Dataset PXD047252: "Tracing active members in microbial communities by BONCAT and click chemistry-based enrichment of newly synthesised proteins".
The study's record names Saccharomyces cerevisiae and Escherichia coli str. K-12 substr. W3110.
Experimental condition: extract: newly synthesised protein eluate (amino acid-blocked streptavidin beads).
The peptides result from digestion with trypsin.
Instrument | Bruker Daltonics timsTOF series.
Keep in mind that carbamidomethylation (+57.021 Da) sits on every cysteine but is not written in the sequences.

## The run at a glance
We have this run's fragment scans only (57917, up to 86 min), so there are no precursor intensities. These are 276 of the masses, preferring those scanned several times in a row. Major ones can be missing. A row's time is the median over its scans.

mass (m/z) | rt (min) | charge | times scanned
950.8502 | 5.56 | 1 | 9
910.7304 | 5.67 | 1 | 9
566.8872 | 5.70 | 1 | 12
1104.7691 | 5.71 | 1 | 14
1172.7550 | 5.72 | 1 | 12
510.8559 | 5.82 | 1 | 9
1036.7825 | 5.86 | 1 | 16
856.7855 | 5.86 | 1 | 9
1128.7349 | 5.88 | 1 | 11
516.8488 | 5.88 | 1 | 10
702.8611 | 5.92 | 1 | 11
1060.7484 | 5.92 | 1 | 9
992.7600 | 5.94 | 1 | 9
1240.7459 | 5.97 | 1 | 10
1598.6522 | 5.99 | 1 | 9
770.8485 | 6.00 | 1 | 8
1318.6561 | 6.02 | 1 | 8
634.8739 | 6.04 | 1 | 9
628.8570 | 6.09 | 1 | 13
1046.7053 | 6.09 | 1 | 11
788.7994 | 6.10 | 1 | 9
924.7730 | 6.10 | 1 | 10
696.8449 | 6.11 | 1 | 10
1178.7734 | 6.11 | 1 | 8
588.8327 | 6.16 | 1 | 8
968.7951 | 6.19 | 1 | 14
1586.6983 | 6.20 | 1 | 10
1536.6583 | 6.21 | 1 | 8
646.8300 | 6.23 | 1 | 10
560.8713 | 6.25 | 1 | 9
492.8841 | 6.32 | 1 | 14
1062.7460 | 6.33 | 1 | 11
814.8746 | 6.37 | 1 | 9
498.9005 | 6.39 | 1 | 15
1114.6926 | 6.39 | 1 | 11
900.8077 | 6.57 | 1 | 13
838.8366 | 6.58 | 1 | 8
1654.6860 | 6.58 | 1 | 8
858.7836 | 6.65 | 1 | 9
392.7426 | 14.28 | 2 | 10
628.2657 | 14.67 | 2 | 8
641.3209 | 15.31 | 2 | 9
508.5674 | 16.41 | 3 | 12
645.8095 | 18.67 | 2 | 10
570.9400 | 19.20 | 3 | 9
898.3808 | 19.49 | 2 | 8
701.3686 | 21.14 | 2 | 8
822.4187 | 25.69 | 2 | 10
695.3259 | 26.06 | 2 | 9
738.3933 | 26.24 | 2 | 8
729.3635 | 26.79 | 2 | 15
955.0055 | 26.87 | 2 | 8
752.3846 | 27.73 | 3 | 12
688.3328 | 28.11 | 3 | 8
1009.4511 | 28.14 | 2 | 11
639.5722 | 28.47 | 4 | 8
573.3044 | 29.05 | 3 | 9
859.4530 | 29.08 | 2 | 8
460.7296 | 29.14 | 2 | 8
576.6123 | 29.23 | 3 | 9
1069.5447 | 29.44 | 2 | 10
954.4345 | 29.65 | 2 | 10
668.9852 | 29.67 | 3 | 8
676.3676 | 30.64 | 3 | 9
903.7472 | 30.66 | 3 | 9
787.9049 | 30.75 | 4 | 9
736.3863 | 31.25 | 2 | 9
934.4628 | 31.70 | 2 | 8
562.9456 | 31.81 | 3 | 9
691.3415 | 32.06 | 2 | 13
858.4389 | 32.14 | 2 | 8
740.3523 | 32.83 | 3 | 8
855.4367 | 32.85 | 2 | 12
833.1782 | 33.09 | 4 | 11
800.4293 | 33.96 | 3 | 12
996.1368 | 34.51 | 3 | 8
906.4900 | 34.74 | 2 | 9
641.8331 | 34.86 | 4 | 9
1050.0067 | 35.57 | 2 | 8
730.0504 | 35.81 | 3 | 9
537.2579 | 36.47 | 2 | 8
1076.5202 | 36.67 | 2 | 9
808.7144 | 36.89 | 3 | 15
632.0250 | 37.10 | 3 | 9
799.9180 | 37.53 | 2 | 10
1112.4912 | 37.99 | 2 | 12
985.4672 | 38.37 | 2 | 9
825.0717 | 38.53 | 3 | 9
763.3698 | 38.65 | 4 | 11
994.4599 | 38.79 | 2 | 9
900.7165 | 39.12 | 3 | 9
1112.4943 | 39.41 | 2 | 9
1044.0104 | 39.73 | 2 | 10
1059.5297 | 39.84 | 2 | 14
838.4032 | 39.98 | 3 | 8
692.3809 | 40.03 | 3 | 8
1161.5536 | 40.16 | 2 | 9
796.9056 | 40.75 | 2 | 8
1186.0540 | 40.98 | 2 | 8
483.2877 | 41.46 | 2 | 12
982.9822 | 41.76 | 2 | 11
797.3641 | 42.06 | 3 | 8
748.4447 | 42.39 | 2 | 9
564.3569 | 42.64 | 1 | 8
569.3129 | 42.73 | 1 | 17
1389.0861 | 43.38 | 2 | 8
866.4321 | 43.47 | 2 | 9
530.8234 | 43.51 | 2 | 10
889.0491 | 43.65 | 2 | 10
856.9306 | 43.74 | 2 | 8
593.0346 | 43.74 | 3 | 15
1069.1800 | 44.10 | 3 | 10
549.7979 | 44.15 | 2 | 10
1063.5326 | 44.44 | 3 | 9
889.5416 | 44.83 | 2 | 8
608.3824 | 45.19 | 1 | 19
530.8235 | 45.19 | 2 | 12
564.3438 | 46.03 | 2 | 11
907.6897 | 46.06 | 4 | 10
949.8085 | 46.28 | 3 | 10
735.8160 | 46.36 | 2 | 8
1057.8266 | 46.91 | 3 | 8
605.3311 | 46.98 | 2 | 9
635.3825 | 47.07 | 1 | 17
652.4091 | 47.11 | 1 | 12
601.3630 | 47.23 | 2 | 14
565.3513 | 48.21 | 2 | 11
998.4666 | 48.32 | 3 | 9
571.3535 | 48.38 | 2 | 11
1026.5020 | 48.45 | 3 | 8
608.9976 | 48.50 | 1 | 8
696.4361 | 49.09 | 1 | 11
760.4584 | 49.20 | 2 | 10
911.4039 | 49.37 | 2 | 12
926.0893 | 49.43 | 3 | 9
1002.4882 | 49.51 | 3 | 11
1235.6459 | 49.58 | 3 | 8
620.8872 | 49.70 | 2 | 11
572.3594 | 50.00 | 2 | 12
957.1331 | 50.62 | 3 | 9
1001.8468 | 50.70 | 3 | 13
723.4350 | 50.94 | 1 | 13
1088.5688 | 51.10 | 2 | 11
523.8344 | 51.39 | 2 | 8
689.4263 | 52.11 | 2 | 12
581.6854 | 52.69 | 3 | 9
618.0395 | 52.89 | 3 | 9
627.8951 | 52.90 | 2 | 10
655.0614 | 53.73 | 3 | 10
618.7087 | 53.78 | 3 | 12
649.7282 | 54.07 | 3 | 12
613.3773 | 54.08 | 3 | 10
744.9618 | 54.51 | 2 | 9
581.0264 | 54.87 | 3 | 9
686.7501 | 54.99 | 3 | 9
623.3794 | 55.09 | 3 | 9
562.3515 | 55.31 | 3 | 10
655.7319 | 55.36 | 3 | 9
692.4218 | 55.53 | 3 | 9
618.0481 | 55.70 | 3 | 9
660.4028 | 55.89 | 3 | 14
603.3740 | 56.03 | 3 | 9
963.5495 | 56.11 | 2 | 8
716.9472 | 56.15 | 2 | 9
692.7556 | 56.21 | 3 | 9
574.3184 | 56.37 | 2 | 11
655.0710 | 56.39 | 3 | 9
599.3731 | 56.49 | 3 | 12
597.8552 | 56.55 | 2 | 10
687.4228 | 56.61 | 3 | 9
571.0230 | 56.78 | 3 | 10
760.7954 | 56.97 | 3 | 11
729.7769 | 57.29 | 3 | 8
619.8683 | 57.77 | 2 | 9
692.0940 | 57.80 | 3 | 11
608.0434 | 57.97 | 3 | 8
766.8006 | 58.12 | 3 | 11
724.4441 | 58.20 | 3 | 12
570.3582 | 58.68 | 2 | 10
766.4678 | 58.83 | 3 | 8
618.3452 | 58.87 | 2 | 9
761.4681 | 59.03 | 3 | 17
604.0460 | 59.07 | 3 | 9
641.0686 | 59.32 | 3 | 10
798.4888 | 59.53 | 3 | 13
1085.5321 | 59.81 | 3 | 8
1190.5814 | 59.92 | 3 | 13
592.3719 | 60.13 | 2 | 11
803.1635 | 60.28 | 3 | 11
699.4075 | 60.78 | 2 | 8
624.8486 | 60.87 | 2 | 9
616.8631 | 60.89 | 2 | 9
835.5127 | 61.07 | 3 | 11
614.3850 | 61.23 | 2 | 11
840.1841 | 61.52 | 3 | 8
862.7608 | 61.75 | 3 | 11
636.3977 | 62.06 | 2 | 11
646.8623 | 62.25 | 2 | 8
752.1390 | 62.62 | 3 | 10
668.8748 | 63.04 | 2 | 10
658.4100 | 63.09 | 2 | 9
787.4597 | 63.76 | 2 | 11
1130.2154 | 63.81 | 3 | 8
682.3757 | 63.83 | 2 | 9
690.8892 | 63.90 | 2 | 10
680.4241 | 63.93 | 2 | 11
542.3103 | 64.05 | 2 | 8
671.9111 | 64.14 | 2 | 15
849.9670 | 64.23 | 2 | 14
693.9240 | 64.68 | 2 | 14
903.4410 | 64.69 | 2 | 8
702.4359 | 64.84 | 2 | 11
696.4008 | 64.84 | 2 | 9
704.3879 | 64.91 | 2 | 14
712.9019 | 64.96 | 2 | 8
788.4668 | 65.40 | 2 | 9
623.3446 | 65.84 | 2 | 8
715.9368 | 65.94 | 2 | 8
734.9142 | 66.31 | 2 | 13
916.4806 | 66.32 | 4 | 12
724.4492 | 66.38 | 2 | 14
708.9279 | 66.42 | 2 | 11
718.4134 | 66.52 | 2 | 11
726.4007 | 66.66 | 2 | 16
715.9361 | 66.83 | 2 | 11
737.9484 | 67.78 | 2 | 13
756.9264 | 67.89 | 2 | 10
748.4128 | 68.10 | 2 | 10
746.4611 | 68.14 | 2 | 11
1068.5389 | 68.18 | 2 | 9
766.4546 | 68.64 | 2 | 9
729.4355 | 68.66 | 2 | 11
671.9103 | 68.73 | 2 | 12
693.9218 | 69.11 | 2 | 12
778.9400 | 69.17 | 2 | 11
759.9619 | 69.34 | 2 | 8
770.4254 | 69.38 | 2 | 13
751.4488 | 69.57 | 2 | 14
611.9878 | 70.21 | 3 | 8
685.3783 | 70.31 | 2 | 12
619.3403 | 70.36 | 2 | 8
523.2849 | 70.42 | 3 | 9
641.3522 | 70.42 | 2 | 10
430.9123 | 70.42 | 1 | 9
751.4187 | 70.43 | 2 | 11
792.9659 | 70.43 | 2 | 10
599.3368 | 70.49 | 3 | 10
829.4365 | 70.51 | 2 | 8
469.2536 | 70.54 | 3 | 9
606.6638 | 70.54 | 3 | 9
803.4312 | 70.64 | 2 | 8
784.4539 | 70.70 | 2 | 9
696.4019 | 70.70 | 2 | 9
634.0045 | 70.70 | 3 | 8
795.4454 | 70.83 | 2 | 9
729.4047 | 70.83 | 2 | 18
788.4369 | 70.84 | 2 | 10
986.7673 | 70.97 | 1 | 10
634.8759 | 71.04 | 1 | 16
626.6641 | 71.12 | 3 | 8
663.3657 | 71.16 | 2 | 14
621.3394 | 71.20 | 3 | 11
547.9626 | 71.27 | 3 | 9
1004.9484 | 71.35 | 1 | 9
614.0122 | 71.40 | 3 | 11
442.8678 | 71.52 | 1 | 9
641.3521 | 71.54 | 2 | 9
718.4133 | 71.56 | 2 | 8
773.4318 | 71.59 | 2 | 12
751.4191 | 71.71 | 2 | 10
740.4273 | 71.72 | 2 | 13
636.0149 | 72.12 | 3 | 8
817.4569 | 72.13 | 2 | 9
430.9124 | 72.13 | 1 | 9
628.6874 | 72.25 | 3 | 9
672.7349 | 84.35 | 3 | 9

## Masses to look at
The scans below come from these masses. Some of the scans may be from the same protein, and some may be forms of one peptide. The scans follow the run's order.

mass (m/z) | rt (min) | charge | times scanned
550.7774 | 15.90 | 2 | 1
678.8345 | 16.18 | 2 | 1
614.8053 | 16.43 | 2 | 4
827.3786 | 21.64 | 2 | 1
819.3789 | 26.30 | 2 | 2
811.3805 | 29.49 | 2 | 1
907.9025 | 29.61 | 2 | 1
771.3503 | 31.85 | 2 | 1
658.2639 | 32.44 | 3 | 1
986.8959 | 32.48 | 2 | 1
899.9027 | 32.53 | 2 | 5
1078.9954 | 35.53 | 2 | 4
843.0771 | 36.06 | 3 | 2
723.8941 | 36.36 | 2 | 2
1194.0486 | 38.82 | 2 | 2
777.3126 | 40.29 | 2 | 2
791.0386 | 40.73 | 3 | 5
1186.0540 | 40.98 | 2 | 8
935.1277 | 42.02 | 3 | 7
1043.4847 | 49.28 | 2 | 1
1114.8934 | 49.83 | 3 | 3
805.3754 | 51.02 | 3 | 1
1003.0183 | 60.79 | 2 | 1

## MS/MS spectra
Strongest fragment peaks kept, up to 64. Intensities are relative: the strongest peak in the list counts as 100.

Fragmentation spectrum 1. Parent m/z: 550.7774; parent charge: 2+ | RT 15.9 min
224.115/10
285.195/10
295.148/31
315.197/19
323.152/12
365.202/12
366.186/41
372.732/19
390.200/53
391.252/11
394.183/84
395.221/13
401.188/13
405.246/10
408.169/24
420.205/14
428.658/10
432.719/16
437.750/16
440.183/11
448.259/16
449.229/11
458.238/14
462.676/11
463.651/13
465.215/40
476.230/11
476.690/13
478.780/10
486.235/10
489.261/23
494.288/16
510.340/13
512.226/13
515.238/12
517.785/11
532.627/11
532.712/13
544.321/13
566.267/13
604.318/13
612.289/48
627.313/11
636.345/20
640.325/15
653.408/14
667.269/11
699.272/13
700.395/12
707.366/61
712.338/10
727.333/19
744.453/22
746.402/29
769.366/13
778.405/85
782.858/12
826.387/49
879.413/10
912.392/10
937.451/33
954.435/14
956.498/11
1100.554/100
Top candidate: AGGHAAFVDAGK (confidence 0.99)
Protein: Tryptophanase (tnaA, P0A853)
Ion assignments:
ion	m/z
b4	323.152
a5	366.186
y4	390.200
b5	394.183
y9-H2O++	449.229
y9++	458.238
b6	465.215
y5	489.261
b7	612.289
y6	636.345
y7	707.366
y8	778.405
b9	826.387
b10-H2O	879.413
b11	954.435
prec	1100.554

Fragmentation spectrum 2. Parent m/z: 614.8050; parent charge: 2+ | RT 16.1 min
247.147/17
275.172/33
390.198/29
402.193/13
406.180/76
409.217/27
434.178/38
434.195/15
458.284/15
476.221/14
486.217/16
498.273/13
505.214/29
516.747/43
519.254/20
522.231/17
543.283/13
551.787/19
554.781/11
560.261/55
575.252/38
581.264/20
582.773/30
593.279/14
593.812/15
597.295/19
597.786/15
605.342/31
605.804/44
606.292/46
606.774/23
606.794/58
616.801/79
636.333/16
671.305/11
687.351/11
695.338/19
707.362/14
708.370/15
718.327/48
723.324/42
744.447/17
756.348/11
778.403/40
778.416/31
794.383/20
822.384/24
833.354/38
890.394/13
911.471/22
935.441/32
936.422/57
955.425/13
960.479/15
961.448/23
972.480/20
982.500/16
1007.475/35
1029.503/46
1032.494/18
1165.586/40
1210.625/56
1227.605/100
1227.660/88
Against scan 1, this peptide measures about 128.06 Da heavier. Shared peaks include scan 1's y4, y6, y7 and y8. Moved by the same mass: scan 1's b6 to 593.279 (b7 here).
Top candidate: QAGGHAAFVDAGK (confidence 0.99)
Protein: Tryptophanase (tnaA, P0A853)
Ion assignments:
ion	m/z
y3	275.172
y4	390.198
b5-NH3	434.178
b6-NH3	505.214
b7	593.279
prec-H2O++	605.804
prec-NH3++	606.292
prec-NH3++ M+1	606.794
y6	636.333
y7	707.362
b8-NH3	723.324
y8	778.416
b9-NH3	822.384
b10-H2O	936.422
y10	972.480
b11-H2O	1007.475
y11	1029.503

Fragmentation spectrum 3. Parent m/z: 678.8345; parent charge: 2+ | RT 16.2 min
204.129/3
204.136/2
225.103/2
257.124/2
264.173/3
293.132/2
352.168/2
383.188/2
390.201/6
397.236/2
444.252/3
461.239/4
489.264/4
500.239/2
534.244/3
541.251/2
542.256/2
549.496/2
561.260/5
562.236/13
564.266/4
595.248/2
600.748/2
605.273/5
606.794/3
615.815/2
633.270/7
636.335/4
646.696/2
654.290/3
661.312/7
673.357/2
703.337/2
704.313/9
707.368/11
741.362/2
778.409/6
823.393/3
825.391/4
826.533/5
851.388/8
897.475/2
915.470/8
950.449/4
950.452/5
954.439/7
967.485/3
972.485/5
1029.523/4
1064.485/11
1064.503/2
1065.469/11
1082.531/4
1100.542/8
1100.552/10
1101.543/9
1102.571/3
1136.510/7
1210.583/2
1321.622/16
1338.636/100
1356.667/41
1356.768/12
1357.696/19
Relative to scan 2, the neutral mass is about 128.06 Da heavier. Shared peaks include that scan's y4, y6, y7, y8, y10 and y11.
Top candidate: QQAGGHAAFVDAGK (confidence 0.99)
Protein: Tryptophanase (tnaA, P0A853)
Ion assignments:
ion	m/z
y2	204.136
b2	257.124
b8-H2O++	352.168
y4	390.201
y5	489.264
y12-NH3++	542.256
b6-H2O	561.260
b6-NH3	562.236
b7-NH3	633.270
y6	636.335
b8-H2O	703.337
b8-NH3	704.313
y7	707.368
y8	778.409
b9-NH3	851.388
y9-H2O	897.475
y9	915.470
b10-NH3	950.449
b10	967.485
y10	972.485
y11	1029.523
b11-H2O	1064.485
b11-NH3	1065.469
y12-H2O	1082.531
y12	1100.552
b12-NH3	1136.510
b13	1210.583
prec	1356.667

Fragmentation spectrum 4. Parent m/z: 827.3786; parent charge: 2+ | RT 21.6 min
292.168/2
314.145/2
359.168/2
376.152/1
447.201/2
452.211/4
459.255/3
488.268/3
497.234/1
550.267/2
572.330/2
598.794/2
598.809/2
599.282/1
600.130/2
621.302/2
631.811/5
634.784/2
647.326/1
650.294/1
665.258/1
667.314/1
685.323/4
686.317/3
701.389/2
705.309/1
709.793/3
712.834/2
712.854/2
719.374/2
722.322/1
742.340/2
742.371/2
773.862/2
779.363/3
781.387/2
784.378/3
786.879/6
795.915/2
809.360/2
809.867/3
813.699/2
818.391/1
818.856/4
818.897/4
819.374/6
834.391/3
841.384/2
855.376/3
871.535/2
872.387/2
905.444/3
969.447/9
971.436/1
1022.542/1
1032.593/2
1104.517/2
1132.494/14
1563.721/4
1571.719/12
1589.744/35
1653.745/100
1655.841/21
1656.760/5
Top candidate: ETYKYADM[Oxidation]LAM[Oxidation]SAK (confidence 0.60)
Protein: Tryptophanase (tnaA, P0A853), if the peptide is right
Ion assignments:
ion	m/z
b3-H2O	376.152
y4	452.211
y5-CH4SO	459.255
b5-H2O	667.314
b5	685.323
b12-H2O++	709.793
y7-CH4SO	719.374
prec-NH3++	818.856
y9-CH4SO	905.444
y9	969.447
y10	1132.494
prec	1653.745

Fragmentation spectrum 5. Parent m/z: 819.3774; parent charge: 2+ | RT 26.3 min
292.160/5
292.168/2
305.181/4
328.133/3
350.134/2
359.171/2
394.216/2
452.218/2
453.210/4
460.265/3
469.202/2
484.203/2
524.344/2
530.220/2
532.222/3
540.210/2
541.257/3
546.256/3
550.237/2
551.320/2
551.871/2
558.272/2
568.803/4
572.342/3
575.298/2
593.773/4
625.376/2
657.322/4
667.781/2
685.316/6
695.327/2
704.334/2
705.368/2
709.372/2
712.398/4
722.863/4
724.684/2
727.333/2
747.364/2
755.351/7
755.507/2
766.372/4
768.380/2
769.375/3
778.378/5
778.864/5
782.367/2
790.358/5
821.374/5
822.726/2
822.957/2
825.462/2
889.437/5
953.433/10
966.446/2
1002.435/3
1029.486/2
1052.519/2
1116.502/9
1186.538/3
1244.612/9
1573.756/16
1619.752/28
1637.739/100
Top candidate: ETYKYADMLAM[Oxidation]SAK (confidence 0.99)
Protein: Tryptophanase (tnaA, P0A853)
Ion assignments:
ion	m/z
y3	305.181
y4	452.218
y10-NH3++	550.237
y6-CH4SO	572.342
b10++	593.773
a5	657.322
b5	685.316
y12-H2O++	695.327
y12++	704.334
y9-CH4SO	889.437
y9	953.433
b8	1002.435
y10	1116.502
b10	1186.538
y11	1244.612
prec	1637.739

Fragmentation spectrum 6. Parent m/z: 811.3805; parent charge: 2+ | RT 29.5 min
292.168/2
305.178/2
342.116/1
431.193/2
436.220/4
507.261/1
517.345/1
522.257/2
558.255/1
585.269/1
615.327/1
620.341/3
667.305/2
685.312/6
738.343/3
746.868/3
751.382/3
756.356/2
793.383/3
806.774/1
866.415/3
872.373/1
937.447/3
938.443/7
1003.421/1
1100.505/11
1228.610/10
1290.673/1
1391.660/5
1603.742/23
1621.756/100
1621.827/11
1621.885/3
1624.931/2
Relative to scan 5, this peptide measures about 15.99 Da lighter. Shared peaks include scan 5's b5 and y3. Moved by the same mass: scan 5's y4 to 436.220, y9 to 937.447, y10 to 1100.505, y11 to 1228.610.
Top candidate: ETYKYADMLAMSAK (confidence 0.99)
Protein: Tryptophanase (tnaA, P0A853)
Ion assignments:
ion	m/z
y3	305.178
internal ADML	431.193
y4	436.220
y5	507.261
b4	522.257
b9++	558.255
b10-NH3++	585.269
y6	620.341
b5-H2O	667.305
b5	685.312
b13++	738.343
y13++	746.868
y7	751.382
b6	756.356
y8	866.415
y9	937.447
y10	1100.505
y11	1228.610
y12	1391.660
prec	1621.756

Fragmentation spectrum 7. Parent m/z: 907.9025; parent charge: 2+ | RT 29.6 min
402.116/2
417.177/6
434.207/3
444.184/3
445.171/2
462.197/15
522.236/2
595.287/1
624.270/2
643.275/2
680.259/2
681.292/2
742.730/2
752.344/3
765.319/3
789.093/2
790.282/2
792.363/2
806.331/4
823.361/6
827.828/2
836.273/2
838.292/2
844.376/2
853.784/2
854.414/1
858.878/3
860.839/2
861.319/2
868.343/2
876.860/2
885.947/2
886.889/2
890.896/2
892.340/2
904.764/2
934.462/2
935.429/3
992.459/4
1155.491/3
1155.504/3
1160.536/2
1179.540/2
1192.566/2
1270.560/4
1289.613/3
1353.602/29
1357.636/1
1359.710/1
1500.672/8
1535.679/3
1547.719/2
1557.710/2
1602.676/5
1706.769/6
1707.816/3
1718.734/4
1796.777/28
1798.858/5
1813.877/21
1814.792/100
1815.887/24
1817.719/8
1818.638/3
Top candidate: QEGFPTYGGLEGGAM[Oxidation]ER (confidence 0.99)
Protein: Tryptophanase (tnaA, P0A853)
Ion assignments:
ion	m/z
a4	434.207
b4-H2O	444.184
b4-NH3	445.171
b4	462.197
y4	522.236
b6-NH3	643.275
y7	765.319
b7-NH3	806.331
b7	823.361
y9	935.429
y10	992.459
y11	1155.504
b11	1179.540
y12-CH4SO	1192.566
y13-CH4SO	1289.613
y13	1353.602
y14	1500.672
y15	1557.710
prec	1814.792

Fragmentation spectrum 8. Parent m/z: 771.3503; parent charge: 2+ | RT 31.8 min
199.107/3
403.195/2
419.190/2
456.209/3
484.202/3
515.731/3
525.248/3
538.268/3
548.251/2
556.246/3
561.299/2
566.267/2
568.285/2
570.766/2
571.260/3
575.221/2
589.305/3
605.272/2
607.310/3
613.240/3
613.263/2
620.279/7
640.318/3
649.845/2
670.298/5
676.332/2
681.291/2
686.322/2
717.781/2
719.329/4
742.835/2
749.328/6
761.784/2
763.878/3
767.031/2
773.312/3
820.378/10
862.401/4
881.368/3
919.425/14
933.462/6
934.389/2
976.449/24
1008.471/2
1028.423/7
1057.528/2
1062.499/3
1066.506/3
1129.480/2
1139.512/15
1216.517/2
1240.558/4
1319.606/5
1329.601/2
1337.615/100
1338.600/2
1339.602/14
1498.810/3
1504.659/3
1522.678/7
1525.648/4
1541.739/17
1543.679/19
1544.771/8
Top candidate: GFPTYGGLEGGAMER (confidence 0.99)
Protein: Tryptophanase (tnaA, P0A853)
Ion assignments:
ion	m/z
internal PT	199.107
b4	403.195
internal PTYG	419.190
a5	538.268
b5-H2O	548.251
b5	566.267
b6-H2O	605.272
y6	620.279
y14++	742.835
y7	749.328
y8	862.401
y9	919.425
y10	976.449
y11	1139.512
y12	1240.558
y13-H2O	1319.606
y13	1337.615

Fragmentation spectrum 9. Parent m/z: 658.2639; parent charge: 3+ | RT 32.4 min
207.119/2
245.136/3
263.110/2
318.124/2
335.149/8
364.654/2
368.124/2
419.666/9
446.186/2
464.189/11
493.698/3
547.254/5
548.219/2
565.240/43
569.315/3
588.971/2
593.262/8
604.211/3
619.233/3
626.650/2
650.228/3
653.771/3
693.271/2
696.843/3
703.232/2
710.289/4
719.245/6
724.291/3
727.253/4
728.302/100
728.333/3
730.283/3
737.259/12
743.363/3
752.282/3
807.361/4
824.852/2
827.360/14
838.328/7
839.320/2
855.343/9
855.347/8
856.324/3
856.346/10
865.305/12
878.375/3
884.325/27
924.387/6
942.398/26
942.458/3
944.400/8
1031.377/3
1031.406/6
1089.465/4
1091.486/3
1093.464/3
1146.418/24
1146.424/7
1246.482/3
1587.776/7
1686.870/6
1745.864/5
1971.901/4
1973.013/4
Top candidate: CMKDDSFFDVYTECR (confidence 0.99)
Protein: Tryptophanase (tnaA, P0A853)
Ion assignments:
ion	m/z
y2-NH3	318.124
y2	335.149
y5++	364.654
y3-H2O	446.186
y3	464.189
y4-NH3	548.219
y4	565.240
b5	650.228
y10-NH3++	653.771
y5-H2O	710.289
b6-H2O	719.245
y5	728.302
b6	737.259
b7	884.325
y7-H2O	924.387
y7	942.398
b8	1031.406
y8	1089.465
b9	1146.424

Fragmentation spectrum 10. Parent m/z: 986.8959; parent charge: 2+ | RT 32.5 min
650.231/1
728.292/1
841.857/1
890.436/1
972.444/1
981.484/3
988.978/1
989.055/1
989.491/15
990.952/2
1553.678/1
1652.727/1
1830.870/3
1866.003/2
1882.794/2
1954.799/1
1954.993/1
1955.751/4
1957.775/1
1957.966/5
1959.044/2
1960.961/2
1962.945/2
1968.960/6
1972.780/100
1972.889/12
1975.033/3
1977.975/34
Top candidate: CMKDDSFFDVYTECR (confidence 0.60)
Protein: Tryptophanase (tnaA, P0A853), if the peptide is right
Ion assignments:
ion	m/z
b5	650.231
y5	728.292
prec	1972.780

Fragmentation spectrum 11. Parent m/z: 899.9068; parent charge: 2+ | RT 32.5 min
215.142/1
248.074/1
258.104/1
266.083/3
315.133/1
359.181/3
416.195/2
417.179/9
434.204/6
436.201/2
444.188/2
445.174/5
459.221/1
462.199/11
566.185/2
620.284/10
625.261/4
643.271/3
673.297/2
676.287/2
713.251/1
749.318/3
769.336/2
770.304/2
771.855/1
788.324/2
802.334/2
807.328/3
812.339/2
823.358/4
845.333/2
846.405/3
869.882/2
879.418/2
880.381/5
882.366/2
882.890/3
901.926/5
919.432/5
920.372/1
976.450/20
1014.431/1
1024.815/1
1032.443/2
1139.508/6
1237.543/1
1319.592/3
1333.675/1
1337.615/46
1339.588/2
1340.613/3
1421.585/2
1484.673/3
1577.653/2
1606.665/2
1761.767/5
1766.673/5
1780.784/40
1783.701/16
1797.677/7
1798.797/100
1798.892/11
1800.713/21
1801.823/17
Against scan 7, this peptide measures about 15.99 Da lighter. Recurring here: that scan's b4 and b7. Shifted by that mass: that scan's y7 to 749.318, y9 to 919.432, y10 to 976.450, y11 to 1139.508, y13 to 1337.615.
Top candidate: QEGFPTYGGLEGGAMER (confidence 0.99)
Protein: Tryptophanase (tnaA, P0A853)
Ion assignments:
ion	m/z
b2	258.104
b3	315.133
a4	434.204
b4-H2O	444.188
b4-NH3	445.174
b4	462.199
y6	620.284
b6-NH3	643.271
y7	749.318
b7	823.358
b8	880.381
y9	919.432
b9-NH3	920.372
y10	976.450
y11	1139.508
y13-H2O	1319.592
y13	1337.615
y14	1484.673
b16-H2O	1606.665
prec	1798.797

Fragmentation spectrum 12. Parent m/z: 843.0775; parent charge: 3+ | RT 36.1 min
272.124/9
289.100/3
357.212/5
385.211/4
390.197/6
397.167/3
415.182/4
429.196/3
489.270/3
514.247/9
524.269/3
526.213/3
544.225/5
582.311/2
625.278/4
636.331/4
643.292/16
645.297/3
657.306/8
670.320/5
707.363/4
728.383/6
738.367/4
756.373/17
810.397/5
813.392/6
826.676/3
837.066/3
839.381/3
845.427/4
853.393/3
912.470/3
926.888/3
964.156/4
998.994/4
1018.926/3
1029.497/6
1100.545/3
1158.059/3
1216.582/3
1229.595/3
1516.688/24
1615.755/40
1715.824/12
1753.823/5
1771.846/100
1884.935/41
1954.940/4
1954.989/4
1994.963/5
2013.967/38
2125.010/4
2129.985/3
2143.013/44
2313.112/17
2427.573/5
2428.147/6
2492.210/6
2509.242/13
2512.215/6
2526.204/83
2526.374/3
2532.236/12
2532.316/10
Against scan 3, the neutral mass is about 1170.56 Da heavier. Shared peaks include that scan's y4, y5, y6, y7 and y12. Moved by the same mass: scan 3's y10 to 2143.013 (y21 here).
Top candidate: VDGLEEIGVVCQQAGGHAAFVDAGK (confidence 0.99)
Protein: Tryptophanase (tnaA, P0A853)
Ion assignments:
ion	m/z
b3	272.124
a4	357.212
b4	385.211
y4	390.197
internal DGLE	415.182
internal GLEE	429.196
y5	489.270
b5	514.247
b6-H2O	625.278
y6	636.331
b6	643.292
y14-NH3++	670.320
y7	707.363
a7	728.383
b7-H2O	738.367
b7	756.373
b8	813.392
prec-H2O+++	837.066
b9	912.470
y11	1029.497
y12	1100.545
y15	1516.688
y16	1615.755
y18-H2O	1753.823
y18	1771.846
y19	1884.935
y20	2013.967
y21-H2O	2125.010
y21	2143.013
y23	2313.112
y24	2428.147

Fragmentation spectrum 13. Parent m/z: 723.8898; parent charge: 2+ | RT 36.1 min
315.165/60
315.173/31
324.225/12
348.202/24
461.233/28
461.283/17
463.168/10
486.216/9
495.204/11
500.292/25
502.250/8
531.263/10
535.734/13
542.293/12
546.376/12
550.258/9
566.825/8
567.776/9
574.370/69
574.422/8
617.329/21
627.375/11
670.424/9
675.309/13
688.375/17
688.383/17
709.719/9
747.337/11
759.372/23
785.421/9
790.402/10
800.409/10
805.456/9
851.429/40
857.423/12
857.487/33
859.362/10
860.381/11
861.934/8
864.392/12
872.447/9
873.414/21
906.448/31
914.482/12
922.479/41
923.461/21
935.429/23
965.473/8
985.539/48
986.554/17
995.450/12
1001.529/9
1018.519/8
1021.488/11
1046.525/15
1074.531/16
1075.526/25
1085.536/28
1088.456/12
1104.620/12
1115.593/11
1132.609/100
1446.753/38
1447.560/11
Top candidate: LLPHIPADQFPAQ (confidence 0.99)
Protein: Tryptophanase (tnaA, P0A853)
Ion assignments:
ion	m/z
y3	315.165
b3	324.225
internal LPH	348.202
b4	461.283
a5	546.376
b5	574.370
b8	857.487
y8	873.414
b9	985.539
a10	1104.620
b10-NH3	1115.593
b10	1132.609

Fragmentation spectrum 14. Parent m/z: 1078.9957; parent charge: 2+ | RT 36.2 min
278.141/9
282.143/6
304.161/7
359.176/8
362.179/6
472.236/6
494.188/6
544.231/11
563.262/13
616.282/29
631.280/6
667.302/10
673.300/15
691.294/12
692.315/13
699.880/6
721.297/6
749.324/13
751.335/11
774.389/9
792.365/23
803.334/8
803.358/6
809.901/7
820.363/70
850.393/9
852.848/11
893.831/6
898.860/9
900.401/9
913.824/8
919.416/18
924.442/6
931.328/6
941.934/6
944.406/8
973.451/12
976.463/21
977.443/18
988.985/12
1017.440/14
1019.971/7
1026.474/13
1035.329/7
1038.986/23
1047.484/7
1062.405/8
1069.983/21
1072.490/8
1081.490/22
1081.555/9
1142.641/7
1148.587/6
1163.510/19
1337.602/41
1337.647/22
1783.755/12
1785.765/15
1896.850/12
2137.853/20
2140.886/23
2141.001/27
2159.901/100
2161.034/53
Relative to scan 11, the neutral mass is about 358.18 Da heavier. Recurring here: scan 11's y7, y9, y10 and y13. Moved by the same mass: that scan's b2 to 616.282 (b5 here), b3 to 673.300 (b6 here), b4 to 820.363 (b7 here).
Top candidate: CVVQEGFPTYGGLEGGAMER (confidence 0.90)
Protein: Tryptophanase (tnaA, P0A853)
Ion assignments:
ion	m/z
y2	304.161
b3	359.176
y5	563.262
b5	616.282
b6	673.300
y7	749.324
b7-NH3	803.334
b7	820.363
b8-NH3	900.401
y9	919.416
y10	976.463
prec-H2O++	1069.983
b10-H2O	1163.510
y13	1337.602

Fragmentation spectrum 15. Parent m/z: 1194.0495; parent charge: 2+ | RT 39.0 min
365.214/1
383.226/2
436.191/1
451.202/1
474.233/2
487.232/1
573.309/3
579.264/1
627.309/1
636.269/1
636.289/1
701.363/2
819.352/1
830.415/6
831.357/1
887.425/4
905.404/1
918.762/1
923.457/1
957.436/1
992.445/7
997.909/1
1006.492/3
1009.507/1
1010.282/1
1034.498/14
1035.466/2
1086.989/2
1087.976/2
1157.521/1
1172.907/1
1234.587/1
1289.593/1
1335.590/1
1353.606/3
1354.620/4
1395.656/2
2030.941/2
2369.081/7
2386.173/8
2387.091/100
Compared with scan 7, the neutral mass is about 572.29 Da heavier. Recurring here: that scan's y10 and y13. Moved by the same mass: that scan's b4 to 1034.498 (b9 here), b7 to 1395.656 (b12 here).
Top candidate: TLCVVQEGFPTYGGLEGGAM[Oxidation]ER (confidence 0.99)
Protein: Tryptophanase (tnaA, P0A853)
Ion assignments:
ion	m/z
y3	451.202
b4	474.233
internal CVVQ	487.232
b5	573.309
y5	579.264
y6	636.269
b6	701.363
b7	830.415
b8	887.425
y18++	957.436
y10	992.445
b9	1034.498
y20++	1086.989
y13-H2O	1335.590
y13	1353.606
y13 M+1	1354.620
b12	1395.656
prec	2387.091

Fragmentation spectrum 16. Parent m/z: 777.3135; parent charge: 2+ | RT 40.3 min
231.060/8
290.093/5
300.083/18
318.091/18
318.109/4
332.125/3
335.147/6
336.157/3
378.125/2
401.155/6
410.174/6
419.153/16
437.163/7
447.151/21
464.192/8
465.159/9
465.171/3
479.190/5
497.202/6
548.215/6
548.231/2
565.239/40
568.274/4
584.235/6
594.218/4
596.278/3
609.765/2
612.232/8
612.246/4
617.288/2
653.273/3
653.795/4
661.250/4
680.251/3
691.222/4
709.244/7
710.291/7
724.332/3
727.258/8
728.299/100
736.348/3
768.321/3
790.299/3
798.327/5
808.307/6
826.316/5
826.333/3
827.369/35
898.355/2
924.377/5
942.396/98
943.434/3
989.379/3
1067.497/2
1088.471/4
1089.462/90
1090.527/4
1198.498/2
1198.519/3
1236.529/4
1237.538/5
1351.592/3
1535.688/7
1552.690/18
Relative to scan 9, the neutral mass is about 419.16 Da lighter. Shared peaks include that scan's y2, y3, y4, y5, y7 and y8. Shifted by that mass: scan 9's b7 to 465.159 (b4 here), b9 to 727.258 (b6 here).
Top candidate: DDSFFDVYTECR (confidence 0.99)
Protein: Tryptophanase (tnaA, P0A853)
Ion assignments:
ion	m/z
b2	231.060
a3	290.093
b3-H2O	300.083
b3	318.091
y2	335.147
a4	437.163
b4-H2O	447.151
y3	464.192
b4	465.159
internal DSFF	497.202
y4-NH3	548.215
y4	565.239
a5	584.235
b5-H2O	594.218
y9-H2O++	609.765
b5	612.232
y10-H2O++	653.273
b6-H2O	709.244
y5-H2O	710.291
b6	727.258
y5	728.299
b7-H2O	808.307
y6	827.369
y7-H2O	924.377
y7	942.396
b8	989.379
y8	1089.462
y9	1236.529
y9 M+1	1237.538

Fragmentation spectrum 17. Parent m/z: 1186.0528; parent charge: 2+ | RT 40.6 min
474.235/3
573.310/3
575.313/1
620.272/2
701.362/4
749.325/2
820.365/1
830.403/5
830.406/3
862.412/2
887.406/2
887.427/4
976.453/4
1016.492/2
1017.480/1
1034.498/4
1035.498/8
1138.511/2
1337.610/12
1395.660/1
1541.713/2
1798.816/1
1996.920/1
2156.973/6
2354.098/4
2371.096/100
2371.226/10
Against scan 15, this peptide measures about 15.99 Da lighter. Recurring here: that scan's b4, b5, b6, b7, b8, b9 and b12. Moved by the same mass: that scan's y6 to 620.272, y10 to 976.453, y13 to 1337.610.
Top candidate: TLCVVQEGFPTYGGLEGGAMER (confidence 0.99)
Protein: Tryptophanase (tnaA, P0A853)
Ion assignments:
ion	m/z
b4	474.235
b5	573.310
y6	620.272
b6	701.362
y7	749.325
b7	830.406
y8	862.412
b8	887.427
y10	976.453
b9-H2O	1016.492
b9-NH3	1017.480
b9	1034.498
y13	1337.610
b12	1395.660
y15	1541.713
y17	1798.816
y19	1996.920
y20	2156.973
prec	2371.096

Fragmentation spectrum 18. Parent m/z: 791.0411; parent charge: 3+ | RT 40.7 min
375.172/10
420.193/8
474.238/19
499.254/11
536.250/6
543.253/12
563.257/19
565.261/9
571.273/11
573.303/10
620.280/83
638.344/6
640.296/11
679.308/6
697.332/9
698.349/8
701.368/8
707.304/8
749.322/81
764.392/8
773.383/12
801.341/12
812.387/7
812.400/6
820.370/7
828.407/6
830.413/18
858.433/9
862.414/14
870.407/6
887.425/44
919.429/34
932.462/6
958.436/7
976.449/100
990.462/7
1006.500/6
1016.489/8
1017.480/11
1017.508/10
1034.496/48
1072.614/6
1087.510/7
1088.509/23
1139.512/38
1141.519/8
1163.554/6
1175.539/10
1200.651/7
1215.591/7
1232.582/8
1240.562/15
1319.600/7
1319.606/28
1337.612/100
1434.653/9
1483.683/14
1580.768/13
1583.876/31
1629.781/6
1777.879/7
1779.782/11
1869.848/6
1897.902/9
Same neutral mass as scan 17, at another charge and at about the same time. The peaks in common include scan 17's b7, b8, b9, y6, y7, y8, y10 and y13.
Top candidate: TLCVVQEGFPTYGGLEGGAMER (confidence 0.99)
Protein: Tryptophanase (tnaA, P0A853)
Ion assignments:
ion	m/z
b3	375.172
b4	474.238
y5	563.257
b5	573.303
y6	620.280
b6	701.368
y7	749.322
b7-H2O	812.400
b7	830.413
y8	862.414
b8-NH3	870.407
b8	887.425
y9	919.429
y10-H2O	958.436
y10	976.449
y19-NH3++	990.462
a9	1006.500
b9-H2O	1016.489
b9-NH3	1017.480
b9	1034.496
y11	1139.512
b11	1232.582
y12	1240.562
y13-H2O	1319.606
y13	1337.612
b13-H2O	1434.653

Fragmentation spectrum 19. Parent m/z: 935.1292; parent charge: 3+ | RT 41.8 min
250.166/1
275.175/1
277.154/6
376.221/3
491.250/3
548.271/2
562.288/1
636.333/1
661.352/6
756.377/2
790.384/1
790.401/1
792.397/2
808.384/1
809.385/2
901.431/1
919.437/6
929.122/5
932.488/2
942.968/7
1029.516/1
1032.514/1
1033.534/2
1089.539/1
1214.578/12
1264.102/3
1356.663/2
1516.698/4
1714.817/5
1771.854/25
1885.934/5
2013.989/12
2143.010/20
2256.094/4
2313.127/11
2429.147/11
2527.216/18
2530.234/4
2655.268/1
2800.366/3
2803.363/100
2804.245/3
Compared with scan 12, this peptide measures about 276.16 Da heavier. The peaks in common include that scan's y6, y11, y15, y18, y20, y21 and y23. Moved by the same mass: that scan's b3 to 548.271 (b5 here), b4 to 661.352 (b6 here), b5 to 790.401 (b7 here), b6 to 919.437 (b8 here), b7 to 1032.514 (b9 here).
Top candidate: YLVDGLEEIGVVCQQAGGHAAFVDAGK (confidence 0.99)
Protein: Tryptophanase (tnaA, P0A853)
Ion assignments:
ion	m/z
y3	275.175
b2	277.154
b3	376.221
b4	491.250
b5	548.271
y6	636.333
b6	661.352
b7	790.401
y16++	808.384
b8-H2O	901.431
b8	919.437
prec-H2O+++	929.122
y19++	942.968
y11	1029.516
b9	1032.514
b10	1089.539
y24++	1214.578
y25++	1264.102
y14	1356.663
y15	1516.698
y17	1714.817
y18	1771.854
y20	2013.989
y21	2143.010
y22	2256.094
y23	2313.127
y25	2527.216
prec	2803.363

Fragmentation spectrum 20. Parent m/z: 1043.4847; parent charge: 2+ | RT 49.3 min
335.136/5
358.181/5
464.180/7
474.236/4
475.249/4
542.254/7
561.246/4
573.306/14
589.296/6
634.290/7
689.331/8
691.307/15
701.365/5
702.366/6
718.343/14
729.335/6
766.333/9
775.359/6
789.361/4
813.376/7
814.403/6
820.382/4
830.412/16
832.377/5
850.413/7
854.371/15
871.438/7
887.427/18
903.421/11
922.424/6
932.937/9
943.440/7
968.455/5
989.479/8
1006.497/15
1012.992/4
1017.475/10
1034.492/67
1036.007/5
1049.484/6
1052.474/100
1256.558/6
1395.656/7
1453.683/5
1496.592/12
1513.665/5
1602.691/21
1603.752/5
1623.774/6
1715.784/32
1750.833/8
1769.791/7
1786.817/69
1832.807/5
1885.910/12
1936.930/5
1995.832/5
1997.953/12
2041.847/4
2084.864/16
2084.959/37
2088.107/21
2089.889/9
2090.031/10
Relative to scan 17, this peptide measures about 285.14 Da lighter. Shared peaks include scan 17's b4, b5, b6, b7, b8, b9 and b12. Shifted by that mass: scan 17's y6 to 335.136 (y4 here), y7 to 464.180 (y5 here), y10 to 691.307 (y8 here), y13 to 1052.474 (y11 here), y15 to 1256.558 (y13 here).
Top candidate: TLCVVQEGFPTYGGLEGGAM (confidence 0.99)
Protein: Tryptophanase (tnaA, P0A853)
Ion assignments:
ion	m/z
y4	335.136
y5	464.180
b4	474.236
b5	573.306
internal PTYGGL	589.296
y7	634.290
y8	691.307
b6	701.365
b7-NH3	813.376
b7	830.412
y9	854.371
b8	887.427
a9	1006.497
b9-NH3	1017.475
b9	1034.492
y11	1052.474
y13	1256.558
b12	1395.656
y15	1513.665
b19	1936.930

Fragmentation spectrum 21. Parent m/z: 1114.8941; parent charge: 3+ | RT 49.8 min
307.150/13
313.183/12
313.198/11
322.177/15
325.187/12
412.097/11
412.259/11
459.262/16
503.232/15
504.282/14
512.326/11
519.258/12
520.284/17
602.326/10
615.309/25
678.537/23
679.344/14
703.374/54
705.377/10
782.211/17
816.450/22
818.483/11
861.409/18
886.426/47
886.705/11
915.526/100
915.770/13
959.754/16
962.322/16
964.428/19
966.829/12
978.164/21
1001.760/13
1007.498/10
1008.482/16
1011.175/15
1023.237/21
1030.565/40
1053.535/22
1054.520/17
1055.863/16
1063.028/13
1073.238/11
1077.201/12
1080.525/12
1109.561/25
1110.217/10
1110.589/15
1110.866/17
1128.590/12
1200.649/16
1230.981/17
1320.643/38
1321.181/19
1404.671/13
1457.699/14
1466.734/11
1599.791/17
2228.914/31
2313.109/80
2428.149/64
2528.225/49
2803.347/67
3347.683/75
Compared with scan 19, the neutral mass is about 539.29 Da heavier. Recurring here: scan 19's y23. Shifted by that mass: that scan's b2 to 816.450 (b7 here), b3 to 915.526 (b8 here), b4 to 1030.565 (b9 here), b6 to 1200.649 (b11 here).
Top candidate: IAQVQYLVDGLEEIGVVCQQAGGHAAFVDAGK (confidence 0.90)
Protein: Tryptophanase (tnaA, P0A853)
Ion assignments:
ion	m/z
b3	313.183
b4	412.259
internal VQYL	504.282
internal QVQY	519.258
b6	703.374
b7	816.450
y18++	886.426
b8	915.526
y20++	1007.498
b9	1030.565
y21-H2O++	1063.028
y31+++	1077.201
b11	1200.649
y26++	1320.643
y28-NH3++	1457.699
y23	2313.109
y24	2428.149
y27	2803.347

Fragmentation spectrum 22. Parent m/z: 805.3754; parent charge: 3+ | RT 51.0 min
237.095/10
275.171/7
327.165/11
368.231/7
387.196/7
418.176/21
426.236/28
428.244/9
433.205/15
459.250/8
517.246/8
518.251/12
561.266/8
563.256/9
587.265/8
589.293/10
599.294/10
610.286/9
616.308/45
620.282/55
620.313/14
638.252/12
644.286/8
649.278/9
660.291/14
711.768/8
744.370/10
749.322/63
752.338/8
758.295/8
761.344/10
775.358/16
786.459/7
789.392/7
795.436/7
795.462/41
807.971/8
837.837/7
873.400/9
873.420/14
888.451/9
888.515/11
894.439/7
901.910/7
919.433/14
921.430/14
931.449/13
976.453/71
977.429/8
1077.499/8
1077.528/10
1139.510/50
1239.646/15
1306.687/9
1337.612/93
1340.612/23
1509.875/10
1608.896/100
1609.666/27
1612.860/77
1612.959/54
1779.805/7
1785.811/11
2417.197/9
Relative to scan 18, this peptide measures about 43.00 Da heavier. Recurring here: scan 18's y5, y6, y7, y9, y10, y11 and y13. Shifted by that mass: that scan's b3 to 418.176, b4 to 517.246, b5 to 616.308, b6 to 744.370, b7 to 873.420.
Top candidate: [Carbamyl]-TLCVVQEGFPTYGGLEGGAMER (confidence 0.85)
Protein: Tryptophanase (tnaA, P0A853)
Ion assignments:
ion	m/z
b3	418.176
b4	517.246
y5	563.256
internal PTYGGL	589.293
b5	616.308
y6	620.282
b6	744.370
y7	749.322
b7	873.420
y9	919.433
y10	976.453
b9	1077.499
y11	1139.510
y13	1337.612

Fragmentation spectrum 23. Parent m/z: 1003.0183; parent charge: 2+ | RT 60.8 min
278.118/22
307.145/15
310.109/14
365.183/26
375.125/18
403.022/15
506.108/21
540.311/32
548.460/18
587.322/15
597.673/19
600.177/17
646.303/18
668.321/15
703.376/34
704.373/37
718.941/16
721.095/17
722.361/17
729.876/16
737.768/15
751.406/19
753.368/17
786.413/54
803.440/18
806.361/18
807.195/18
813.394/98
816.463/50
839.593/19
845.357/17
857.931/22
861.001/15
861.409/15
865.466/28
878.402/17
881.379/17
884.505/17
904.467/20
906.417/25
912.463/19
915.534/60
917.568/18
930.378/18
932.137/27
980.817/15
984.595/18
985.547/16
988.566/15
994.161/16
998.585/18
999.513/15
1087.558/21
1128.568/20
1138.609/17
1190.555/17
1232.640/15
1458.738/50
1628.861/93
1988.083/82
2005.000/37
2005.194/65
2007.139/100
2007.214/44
Compared with scan 21, this peptide measures about 1337.64 Da lighter. Recurring here: that scan's b6, b7 and b8.
Top candidate: IAQVQYLVDGLEEIGVVC (confidence 0.85)
Protein: Tryptophanase (tnaA, P0A853)
Ion assignments:
ion	m/z
y2	278.118
b5	540.311
b6	703.376
b7	816.463
b8	915.534
b10	1087.558
b13	1458.738
b15	1628.861

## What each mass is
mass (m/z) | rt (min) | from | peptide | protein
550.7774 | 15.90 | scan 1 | AGGHAAFVDAGK | tnaA
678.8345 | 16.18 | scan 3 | QQAGGHAAFVDAGK | tnaA
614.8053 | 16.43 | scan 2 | QAGGHAAFVDAGK | tnaA
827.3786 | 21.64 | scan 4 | ETYKYADM[Oxidation]LAM[Oxidation]SAK (uncertain) | tnaA, if the peptide is right
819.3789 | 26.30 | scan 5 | ETYKYADMLAM[Oxidation]SAK | tnaA
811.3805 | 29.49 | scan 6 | ETYKYADMLAMSAK | tnaA
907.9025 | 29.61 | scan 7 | QEGFPTYGGLEGGAM[Oxidation]ER | tnaA
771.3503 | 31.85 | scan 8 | GFPTYGGLEGGAMER | tnaA
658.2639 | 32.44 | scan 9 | CMKDDSFFDVYTECR | tnaA
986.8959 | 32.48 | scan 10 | CMKDDSFFDVYTECR (uncertain) | tnaA, if the peptide is right
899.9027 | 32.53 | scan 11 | QEGFPTYGGLEGGAMER | tnaA
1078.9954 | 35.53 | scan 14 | CVVQEGFPTYGGLEGGAMER | tnaA
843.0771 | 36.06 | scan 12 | VDGLEEIGVVCQQAGGHAAFVDAGK | tnaA
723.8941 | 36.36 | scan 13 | LLPHIPADQFPAQ | tnaA
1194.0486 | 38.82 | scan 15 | TLCVVQEGFPTYGGLEGGAM[Oxidation]ER | tnaA
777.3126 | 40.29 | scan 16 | DDSFFDVYTECR | tnaA
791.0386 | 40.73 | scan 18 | TLCVVQEGFPTYGGLEGGAMER | tnaA
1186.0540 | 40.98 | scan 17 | TLCVVQEGFPTYGGLEGGAMER | tnaA
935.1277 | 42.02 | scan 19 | YLVDGLEEIGVVCQQAGGHAAFVDAGK | tnaA
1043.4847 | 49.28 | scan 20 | TLCVVQEGFPTYGGLEGGAM | tnaA
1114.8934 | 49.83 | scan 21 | IAQVQYLVDGLEEIGVVCQQAGGHAAFVDAGK | tnaA
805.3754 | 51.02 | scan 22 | [Carbamyl]-TLCVVQEGFPTYGGLEGGAMER | tnaA
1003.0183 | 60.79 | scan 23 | IAQVQYLVDGLEEIGVVC | tnaA

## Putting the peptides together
- Scans 1, 2, 3, 5, 6, 7, 8, 9, 11, 12, 13, 14, 15, 16, 17, 18, 19, 20, 21, 22 and 23: 16 peptides of Tryptophanase (tnaA, P0A853). These scans cover residues 256-269, 281-317 and 335-379 of its 471 residues. Scans 4 and 10 may belong here too.